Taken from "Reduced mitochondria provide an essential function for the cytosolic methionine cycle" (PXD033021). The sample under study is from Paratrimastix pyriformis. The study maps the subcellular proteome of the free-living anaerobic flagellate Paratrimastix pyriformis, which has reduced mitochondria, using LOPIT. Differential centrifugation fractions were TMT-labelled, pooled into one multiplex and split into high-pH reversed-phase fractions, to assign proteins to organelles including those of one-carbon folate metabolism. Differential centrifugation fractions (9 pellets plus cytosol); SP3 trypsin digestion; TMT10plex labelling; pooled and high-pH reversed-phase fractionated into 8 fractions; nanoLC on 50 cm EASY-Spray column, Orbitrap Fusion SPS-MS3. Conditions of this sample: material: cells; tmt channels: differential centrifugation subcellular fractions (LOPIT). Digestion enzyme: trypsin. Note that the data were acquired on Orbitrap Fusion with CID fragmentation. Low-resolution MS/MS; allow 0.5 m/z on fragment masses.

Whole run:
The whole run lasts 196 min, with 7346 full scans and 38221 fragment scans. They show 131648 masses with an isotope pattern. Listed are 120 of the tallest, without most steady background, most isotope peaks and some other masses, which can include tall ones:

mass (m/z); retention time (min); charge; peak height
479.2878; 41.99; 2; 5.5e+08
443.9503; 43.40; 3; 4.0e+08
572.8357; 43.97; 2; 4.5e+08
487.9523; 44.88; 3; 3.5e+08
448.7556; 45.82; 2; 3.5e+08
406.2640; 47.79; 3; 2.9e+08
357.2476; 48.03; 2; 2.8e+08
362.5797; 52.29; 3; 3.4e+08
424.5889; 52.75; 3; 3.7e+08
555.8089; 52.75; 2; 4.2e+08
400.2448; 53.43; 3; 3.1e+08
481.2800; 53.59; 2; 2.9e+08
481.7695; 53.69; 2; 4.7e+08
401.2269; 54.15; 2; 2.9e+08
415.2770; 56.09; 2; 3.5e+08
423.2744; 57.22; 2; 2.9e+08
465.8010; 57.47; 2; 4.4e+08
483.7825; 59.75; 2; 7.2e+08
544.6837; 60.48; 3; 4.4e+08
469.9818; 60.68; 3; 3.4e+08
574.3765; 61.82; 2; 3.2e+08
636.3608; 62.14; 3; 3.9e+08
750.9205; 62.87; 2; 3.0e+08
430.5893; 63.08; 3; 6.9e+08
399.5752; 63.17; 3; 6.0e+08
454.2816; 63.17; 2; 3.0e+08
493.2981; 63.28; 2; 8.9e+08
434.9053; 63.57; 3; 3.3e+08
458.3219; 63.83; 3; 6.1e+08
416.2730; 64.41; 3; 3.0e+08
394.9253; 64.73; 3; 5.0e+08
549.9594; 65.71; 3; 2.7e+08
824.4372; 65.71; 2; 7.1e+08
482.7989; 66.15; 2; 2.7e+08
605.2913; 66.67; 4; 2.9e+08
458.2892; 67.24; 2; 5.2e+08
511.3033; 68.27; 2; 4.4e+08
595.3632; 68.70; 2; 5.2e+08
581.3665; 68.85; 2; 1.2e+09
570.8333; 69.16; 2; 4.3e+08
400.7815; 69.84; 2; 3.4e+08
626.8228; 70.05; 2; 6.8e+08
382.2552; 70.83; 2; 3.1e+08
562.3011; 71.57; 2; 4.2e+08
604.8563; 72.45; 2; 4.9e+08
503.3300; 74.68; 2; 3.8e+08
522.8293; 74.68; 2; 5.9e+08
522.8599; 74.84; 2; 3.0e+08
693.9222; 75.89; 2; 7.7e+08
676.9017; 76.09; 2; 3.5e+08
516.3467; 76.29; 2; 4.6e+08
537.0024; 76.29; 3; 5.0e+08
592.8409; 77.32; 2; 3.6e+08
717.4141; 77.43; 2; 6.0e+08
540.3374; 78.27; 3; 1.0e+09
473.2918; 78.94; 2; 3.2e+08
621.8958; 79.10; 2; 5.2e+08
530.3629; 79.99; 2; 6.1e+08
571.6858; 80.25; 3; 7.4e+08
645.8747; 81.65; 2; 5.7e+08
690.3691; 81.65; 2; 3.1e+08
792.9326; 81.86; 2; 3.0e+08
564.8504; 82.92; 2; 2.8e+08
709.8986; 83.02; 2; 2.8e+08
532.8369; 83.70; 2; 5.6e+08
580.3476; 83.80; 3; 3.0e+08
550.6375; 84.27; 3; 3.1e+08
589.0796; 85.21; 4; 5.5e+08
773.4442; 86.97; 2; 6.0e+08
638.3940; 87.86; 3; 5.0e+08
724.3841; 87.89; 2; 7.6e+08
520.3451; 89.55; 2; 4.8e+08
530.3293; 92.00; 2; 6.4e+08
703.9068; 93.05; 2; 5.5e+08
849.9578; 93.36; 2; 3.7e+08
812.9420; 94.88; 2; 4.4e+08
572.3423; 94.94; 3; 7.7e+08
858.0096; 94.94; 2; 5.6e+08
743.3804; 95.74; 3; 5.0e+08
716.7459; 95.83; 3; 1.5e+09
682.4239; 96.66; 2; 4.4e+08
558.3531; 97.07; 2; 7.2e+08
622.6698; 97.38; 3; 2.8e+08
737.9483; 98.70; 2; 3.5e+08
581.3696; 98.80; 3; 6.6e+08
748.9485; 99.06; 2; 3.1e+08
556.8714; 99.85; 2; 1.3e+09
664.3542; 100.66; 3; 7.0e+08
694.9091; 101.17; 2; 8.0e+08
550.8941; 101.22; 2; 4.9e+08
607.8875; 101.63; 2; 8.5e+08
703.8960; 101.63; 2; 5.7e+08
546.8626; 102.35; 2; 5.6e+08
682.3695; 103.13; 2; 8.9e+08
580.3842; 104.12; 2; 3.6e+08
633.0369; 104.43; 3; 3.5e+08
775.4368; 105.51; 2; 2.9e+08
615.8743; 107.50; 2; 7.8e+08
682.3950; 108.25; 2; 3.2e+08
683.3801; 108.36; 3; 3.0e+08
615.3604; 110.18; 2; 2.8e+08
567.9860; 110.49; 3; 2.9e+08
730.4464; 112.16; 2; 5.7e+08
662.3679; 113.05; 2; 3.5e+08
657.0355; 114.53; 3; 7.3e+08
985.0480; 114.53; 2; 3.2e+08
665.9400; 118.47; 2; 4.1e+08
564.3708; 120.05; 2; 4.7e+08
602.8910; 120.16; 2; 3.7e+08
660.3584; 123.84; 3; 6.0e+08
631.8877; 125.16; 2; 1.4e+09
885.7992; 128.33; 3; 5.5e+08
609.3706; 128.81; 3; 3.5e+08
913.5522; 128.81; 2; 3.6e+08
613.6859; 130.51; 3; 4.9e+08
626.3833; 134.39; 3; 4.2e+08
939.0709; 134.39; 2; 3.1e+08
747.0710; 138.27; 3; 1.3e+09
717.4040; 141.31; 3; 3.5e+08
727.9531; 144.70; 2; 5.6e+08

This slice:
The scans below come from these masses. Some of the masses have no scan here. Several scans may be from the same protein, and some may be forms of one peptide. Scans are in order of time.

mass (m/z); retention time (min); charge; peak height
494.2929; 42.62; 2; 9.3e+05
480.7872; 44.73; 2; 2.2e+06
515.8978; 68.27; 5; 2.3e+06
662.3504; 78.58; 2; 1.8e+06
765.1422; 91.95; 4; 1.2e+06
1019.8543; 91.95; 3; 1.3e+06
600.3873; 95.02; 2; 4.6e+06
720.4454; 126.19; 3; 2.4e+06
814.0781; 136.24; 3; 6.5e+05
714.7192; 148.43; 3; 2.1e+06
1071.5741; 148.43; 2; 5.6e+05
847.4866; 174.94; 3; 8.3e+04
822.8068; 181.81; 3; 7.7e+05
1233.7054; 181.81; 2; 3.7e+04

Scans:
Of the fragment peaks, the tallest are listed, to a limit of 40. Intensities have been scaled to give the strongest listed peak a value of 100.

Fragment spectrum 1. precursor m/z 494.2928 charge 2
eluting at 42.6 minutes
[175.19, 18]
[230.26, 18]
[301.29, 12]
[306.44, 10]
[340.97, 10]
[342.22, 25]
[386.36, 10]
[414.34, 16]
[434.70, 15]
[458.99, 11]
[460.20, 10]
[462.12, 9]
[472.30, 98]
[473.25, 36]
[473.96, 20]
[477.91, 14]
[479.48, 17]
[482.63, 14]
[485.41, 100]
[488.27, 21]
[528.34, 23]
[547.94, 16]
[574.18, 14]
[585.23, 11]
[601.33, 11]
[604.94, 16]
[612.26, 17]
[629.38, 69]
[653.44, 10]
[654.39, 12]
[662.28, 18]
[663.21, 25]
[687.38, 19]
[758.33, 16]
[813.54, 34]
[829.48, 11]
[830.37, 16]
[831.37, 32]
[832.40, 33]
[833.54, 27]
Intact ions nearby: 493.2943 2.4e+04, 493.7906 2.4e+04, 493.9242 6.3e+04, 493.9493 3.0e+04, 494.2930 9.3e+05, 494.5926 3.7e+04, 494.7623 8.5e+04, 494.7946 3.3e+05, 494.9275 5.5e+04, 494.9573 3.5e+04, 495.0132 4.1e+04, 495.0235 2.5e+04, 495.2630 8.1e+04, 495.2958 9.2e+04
Matches:
1. [TMT6plex]-ALNTPSR	moderate
Protein: Uncharacterized protein (PAPYR_4617, A0ABQ8UJC0), if the peptide is right
Marked peaks:
y_1 175.19
b_1 301.29
y_3-NH3 342.22
a_2 386.36
b_2 414.34
prec-H2O^2 485.41
b_3 528.34
y_5 574.18
b_4 629.38
y_6 687.38
b_6 813.54

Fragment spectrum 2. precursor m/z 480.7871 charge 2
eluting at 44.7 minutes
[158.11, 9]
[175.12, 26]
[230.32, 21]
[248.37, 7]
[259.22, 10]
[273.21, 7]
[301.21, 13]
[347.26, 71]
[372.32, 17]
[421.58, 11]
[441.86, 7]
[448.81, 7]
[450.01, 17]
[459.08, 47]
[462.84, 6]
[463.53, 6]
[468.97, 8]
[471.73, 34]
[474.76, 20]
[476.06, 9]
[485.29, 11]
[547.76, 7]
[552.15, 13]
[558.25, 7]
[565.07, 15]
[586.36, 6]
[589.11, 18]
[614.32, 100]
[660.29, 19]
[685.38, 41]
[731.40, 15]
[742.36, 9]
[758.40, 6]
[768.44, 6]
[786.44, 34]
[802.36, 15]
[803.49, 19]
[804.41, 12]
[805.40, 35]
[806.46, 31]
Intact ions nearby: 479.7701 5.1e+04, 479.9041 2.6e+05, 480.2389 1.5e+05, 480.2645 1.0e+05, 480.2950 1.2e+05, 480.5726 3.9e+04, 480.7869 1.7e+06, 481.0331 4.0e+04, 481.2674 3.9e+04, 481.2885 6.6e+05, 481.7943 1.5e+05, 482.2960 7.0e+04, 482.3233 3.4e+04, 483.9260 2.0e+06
Matches:
1. [TMT6plex]-AALEATR	high
Protein: Sister chromatid cohesion protein PDS5 B-B (PAPYR_274, A0ABQ8UVB2)
Marked peaks:
y_1-NH3 158.11
y_1 175.12
y_2-NH3 259.22
a_1 273.21
b_1 301.21
y_3 347.26
b_2 372.32
prec-H2O^2 471.73
b_3 485.29
a_4 586.36
b_4 614.32
y_6 660.29
b_5 685.38
a_6 758.40
b_6-H2O 768.44
b_6 786.44

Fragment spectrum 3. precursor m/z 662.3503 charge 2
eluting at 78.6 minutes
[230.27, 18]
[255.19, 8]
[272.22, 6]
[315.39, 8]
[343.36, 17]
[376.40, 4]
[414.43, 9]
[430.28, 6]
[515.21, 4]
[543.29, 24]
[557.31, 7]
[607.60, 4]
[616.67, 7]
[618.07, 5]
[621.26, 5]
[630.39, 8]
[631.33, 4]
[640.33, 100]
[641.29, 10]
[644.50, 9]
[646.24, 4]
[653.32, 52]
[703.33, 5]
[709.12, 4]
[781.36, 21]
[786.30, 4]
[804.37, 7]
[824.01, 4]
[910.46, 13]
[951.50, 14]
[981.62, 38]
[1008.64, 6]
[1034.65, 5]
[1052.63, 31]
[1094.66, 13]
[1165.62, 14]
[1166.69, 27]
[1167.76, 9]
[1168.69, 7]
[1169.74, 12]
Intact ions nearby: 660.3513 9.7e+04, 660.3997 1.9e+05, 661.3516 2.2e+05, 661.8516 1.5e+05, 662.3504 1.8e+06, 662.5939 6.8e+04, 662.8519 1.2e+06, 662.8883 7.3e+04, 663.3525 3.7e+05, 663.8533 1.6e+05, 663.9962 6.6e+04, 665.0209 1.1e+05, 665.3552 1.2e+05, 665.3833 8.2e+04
Matches:
1. [TMT6plex]-LAEC[Carbamidomethyl]TFTPR	very high
Protein: EF-hand domain-containing protein (PAPYR_8418, A0ABQ8UE53)
Marked peaks:
y_2-NH3 255.19
y_2 272.22
a_1 315.39
b_1 343.36
b_2 414.43
a_3 515.21
b_3 543.29
y_5 621.26
prec-H2O^2 653.32
b_4 703.33
y_6 781.36
b_5-H2O 786.30
b_5 804.37
y_7 910.46
b_6 951.50
y_8 981.62
b_7-H2O 1034.65
b_7 1052.63

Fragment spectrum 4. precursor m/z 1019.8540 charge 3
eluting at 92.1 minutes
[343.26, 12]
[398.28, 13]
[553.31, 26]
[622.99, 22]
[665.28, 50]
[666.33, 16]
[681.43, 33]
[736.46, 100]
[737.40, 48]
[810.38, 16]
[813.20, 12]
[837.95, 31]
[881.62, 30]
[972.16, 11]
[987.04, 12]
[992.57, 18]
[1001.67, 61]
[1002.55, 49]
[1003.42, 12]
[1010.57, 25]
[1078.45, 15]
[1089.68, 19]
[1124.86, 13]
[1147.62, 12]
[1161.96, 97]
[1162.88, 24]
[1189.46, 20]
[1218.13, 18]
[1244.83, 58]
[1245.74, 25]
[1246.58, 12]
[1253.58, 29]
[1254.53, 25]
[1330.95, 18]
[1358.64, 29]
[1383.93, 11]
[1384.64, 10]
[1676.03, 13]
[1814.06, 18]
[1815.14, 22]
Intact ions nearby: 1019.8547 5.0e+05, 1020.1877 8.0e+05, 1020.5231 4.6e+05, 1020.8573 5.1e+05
Matches:
1. [TMT6plex]-PAPAVAPPAPGVEGDEEPHEAEGAPLPAR	very high
Protein: Sister chromatid cohesion protein PDS5 B-B (PAPYR_274, A0ABQ8UVB2)
Marked peaks:
y_3 343.26
b_2 398.28
y_5 553.31
y_12^2 622.99
b_5 665.28
b_5+i 666.33
y_7 681.43
b_6 736.46
b_6+i 737.40
y_8 810.38
y_16^2 837.95
y_9 881.62
y_10-H2O 992.57
b_9 1001.67
b_9+i 1002.55
y_10 1010.57
b_21^2 1124.86
y_11 1147.62
y_23^2 1161.96
b_22^2 1189.46
y_12 1244.83
y_12+i 1245.74
b_24^2 1253.58
y_27^2 1330.95
b_26^2 1358.64
b_13 1383.93
b_17 1814.06
b_17+i 1815.14

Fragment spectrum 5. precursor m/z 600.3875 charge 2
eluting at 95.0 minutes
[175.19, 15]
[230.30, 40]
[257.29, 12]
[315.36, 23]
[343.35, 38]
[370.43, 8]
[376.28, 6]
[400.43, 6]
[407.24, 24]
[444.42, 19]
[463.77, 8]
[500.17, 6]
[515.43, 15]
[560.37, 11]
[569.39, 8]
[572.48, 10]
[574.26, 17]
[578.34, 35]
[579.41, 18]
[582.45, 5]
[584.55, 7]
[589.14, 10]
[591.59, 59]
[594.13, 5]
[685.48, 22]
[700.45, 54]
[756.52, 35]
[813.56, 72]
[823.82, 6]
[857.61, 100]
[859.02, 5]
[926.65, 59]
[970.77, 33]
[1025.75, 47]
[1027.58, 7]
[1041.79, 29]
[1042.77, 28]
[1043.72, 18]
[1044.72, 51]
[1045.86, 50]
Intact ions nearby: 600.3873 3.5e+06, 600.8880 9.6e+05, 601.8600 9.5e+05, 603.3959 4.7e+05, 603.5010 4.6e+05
Matches:
1. [TMT6plex]-LTAGQLLVR	very high
Protein: Sister chromatid cohesion protein PDS5 B-B (PAPYR_274, A0ABQ8UVB2)
Marked peaks:
y_1 175.19
y_2-NH3 257.29
a_1 315.36
b_1 343.35
b_2 444.42
b_3 515.43
b_4 572.48
prec-H2O^2 591.59
y_6 685.48
b_5 700.45
y_7 756.52
b_6 813.56
y_8 857.61
b_7 926.65
b_8 1025.75

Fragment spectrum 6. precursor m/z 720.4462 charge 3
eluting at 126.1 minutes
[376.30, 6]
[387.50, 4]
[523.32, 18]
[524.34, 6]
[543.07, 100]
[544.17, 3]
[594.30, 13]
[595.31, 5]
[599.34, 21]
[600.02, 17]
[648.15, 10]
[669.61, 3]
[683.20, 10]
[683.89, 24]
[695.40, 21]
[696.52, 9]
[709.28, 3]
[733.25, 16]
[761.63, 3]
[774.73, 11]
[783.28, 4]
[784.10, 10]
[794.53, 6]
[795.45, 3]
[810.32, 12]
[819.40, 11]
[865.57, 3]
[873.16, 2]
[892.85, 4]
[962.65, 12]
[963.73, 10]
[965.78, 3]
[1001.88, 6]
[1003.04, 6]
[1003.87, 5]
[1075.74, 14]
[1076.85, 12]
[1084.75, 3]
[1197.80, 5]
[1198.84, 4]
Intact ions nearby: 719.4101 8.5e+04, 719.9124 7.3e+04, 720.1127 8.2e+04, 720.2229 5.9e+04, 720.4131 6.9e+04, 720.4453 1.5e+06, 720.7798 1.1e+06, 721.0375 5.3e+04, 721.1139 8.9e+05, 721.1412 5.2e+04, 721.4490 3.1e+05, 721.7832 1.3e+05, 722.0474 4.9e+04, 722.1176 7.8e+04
Matches: not identified

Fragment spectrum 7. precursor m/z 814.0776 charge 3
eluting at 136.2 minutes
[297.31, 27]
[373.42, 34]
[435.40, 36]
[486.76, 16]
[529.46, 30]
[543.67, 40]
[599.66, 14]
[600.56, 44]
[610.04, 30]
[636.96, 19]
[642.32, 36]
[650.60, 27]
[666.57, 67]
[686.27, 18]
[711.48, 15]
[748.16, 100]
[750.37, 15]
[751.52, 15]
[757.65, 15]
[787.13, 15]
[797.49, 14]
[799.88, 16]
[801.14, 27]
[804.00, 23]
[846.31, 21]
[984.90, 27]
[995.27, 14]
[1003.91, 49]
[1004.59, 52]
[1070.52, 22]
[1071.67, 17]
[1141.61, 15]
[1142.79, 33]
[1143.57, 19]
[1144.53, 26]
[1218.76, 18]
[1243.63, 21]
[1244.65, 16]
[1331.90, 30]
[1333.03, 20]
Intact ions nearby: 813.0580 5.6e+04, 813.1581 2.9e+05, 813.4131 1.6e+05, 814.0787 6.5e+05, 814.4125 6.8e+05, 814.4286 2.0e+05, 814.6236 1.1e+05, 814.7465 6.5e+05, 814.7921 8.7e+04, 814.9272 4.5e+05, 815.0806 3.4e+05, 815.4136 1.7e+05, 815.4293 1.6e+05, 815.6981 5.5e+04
Matches:
1. [TMT6plex]-EDRDVQLLTAC[Carbamidomethyl]C[Carbamidomethyl]LSDLFR	very high
Protein: Sister chromatid cohesion protein PDS5 B-B (PAPYR_274, A0ABQ8UVB2)
Marked peaks:
b_4^2 373.42
y_3 435.40
b_6^2 486.76
b_7^2 543.67
b_9^2 650.60
b_10^2 686.27
y_6 750.37
b_12^2 846.31
b_15^2 1003.91
y_8 1070.52
y_8+i 1071.67
y_9 1141.61

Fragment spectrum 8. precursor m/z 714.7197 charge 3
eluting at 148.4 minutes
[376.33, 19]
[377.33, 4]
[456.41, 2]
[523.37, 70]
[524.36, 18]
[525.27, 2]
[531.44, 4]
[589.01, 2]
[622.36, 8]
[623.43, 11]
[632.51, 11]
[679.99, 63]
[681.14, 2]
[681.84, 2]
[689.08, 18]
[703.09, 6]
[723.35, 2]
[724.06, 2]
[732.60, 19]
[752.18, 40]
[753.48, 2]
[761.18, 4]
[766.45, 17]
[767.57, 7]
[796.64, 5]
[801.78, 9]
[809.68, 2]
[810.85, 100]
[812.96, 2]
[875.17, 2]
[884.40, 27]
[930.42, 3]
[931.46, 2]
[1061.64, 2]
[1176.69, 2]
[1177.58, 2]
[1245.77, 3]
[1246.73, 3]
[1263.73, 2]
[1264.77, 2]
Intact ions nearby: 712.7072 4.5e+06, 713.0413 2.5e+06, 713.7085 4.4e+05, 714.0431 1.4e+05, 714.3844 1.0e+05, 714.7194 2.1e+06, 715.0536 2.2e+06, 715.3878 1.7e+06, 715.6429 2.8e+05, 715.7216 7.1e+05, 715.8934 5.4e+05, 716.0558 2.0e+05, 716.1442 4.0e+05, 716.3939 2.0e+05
Matches:
1. [TMT6plex]-ILTEDEMDSLSGVFK[TMT6plex]	very high
Protein: Uncharacterized protein (PAPYR_6449, A0ABQ8UHQ2)
Marked peaks:
y_1 376.33
y_1+i 377.33
b_2 456.41
y_2 523.37
y_2+i 524.36
b_7^2 531.44
b_8^2 589.01
y_3 622.36
b_9-H2O^2 623.43
b_9^2 632.51
b_10-H2O^2 679.99
b_10^2 689.08
b_11-H2O^2 723.35
b_11^2 732.60
b_12-H2O^2 752.18
b_12^2 761.18
y_5 766.45
y_5+i 767.57
b_13^2 810.85
b_14-H2O^2 875.17
b_14^2 884.40
b_6 930.42
b_6+i 931.46
b_7 1061.64
b_8 1176.69
b_8+i 1177.58
b_9 1263.73
b_9+i 1264.77

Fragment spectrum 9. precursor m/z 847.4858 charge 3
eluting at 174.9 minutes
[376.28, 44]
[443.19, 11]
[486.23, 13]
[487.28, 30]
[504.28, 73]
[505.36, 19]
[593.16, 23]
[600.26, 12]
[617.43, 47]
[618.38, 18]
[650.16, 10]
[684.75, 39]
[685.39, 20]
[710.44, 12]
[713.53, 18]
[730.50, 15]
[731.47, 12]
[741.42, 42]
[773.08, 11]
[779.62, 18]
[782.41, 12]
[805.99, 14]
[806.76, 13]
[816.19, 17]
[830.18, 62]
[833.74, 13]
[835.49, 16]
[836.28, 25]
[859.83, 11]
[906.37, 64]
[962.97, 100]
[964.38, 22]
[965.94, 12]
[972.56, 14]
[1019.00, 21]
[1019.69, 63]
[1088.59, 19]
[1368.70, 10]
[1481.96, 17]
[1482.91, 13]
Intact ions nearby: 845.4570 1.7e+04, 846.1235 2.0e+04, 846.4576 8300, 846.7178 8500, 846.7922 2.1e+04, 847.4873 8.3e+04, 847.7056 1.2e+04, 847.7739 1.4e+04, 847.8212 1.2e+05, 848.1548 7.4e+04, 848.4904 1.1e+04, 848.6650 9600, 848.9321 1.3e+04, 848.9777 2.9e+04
Matches:
1. [TMT6plex]-VLEAAMQDPLAIEAELLQK[TMT6plex]	very high
Protein: Sister chromatid cohesion protein PDS5 B-B (PAPYR_274, A0ABQ8UVB2)
Marked peaks:
y_1 376.28
y_2-H2O 486.23
y_2-NH3 487.28
y_2 504.28
y_2+i 505.36
b_9^2 593.16
y_3 617.43
y_3+i 618.38
b_11^2 684.75
b_5 or y_4-NH3 713.53
y_4 730.50
b_12^2 741.42
b_13^2 805.99
b_15^2 906.37
b_16^2 962.97
b_7 972.56
b_17^2 1019.00
b_11 1368.70
b_12 1481.96
b_12+i 1482.91

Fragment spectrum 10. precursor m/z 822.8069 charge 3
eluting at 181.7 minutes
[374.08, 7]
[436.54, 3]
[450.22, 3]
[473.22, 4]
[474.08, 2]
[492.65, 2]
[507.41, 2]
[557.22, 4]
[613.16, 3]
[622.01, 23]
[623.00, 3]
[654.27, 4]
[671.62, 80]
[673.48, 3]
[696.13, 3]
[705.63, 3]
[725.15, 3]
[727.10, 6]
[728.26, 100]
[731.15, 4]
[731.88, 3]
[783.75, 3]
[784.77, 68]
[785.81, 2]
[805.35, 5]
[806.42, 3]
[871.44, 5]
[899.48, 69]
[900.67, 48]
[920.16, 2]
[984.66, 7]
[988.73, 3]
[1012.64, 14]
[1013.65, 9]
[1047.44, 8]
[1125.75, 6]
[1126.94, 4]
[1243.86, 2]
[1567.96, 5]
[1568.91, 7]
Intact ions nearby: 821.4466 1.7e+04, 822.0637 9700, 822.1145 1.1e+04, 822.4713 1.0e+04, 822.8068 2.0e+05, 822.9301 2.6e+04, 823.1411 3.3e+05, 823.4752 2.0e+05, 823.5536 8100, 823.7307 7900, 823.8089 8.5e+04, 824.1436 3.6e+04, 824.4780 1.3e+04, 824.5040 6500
Matches:
1. [TMT6plex]-GLTEQLLEEVLLPESLVAQR	high
Protein: Sister chromatid cohesion protein PDS5 B-B (PAPYR_274, A0ABQ8UVB2)
Marked peaks:
y_3 374.08
y_8^2 450.22
y_11^2 613.16
b_9^2 622.01
b_10^2 671.62
y_6 673.48
b_11^2 728.26
b_12^2 784.77
b_6 871.44
y_8 899.48
y_8+i 900.67
b_7 984.66
b_16-H2O^2 988.73
y_9 1012.64
y_9+i 1013.65
b_17^2 1047.44
y_10 1125.75
y_10+i 1126.94
b_12 1567.96

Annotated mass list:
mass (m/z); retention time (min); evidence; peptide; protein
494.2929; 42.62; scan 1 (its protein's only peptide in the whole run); [TMT6plex]-ALNTPSR (uncertain); Uncharacterized protein (A0ABQ8UJC0), if the peptide is right (rests on one peptide)
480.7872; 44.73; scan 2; [TMT6plex]-AALEATR; Sister chromatid cohesion protein PDS5 B-B (A0ABQ8UVB2)
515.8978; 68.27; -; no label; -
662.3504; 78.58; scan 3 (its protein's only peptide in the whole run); [TMT6plex]-LAEC[Carbamidomethyl]TFTPR; EF-hand domain-containing protein (A0ABQ8UE53) (rests on one peptide)
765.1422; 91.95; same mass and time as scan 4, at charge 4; [TMT6plex]-PAPAVAPPAPGVEGDEEPHEAEGAPLPAR; Sister chromatid cohesion protein PDS5 B-B (A0ABQ8UVB2)
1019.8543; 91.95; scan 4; [TMT6plex]-PAPAVAPPAPGVEGDEEPHEAEGAPLPAR; Sister chromatid cohesion protein PDS5 B-B (A0ABQ8UVB2)
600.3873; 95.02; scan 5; [TMT6plex]-LTAGQLLVR; Sister chromatid cohesion protein PDS5 B-B (A0ABQ8UVB2)
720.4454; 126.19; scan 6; no label; -
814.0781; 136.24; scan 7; [TMT6plex]-EDRDVQLLTAC[Carbamidomethyl]C[Carbamidomethyl]LSDLFR; Sister chromatid cohesion protein PDS5 B-B (A0ABQ8UVB2)
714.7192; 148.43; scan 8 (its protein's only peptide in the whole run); [TMT6plex]-ILTEDEMDSLSGVFK[TMT6plex]; Uncharacterized protein (A0ABQ8UHQ2) (rests on one peptide)
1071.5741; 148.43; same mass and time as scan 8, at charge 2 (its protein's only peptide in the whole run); [TMT6plex]-ILTEDEMDSLSGVFK[TMT6plex]; Uncharacterized protein (A0ABQ8UHQ2) (rests on one peptide)
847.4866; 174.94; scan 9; [TMT6plex]-VLEAAMQDPLAIEAELLQK[TMT6plex]; Sister chromatid cohesion protein PDS5 B-B (A0ABQ8UVB2)
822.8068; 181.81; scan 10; [TMT6plex]-GLTEQLLEEVLLPESLVAQR; Sister chromatid cohesion protein PDS5 B-B (A0ABQ8UVB2)
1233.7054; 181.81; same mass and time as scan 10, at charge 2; [TMT6plex]-GLTEQLLEEVLLPESLVAQR; Sister chromatid cohesion protein PDS5 B-B (A0ABQ8UVB2)

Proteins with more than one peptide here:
- Scans 2, 4, 5, 7, 9 and 10: 6 peptides of Sister chromatid cohesion protein PDS5 B-B (PAPYR_274, A0ABQ8UVB2). These scans cover residues 58-75, 401-419, 528-547, 1023-1029, 1226-1254 and 1290-1298 of its 1947 residues.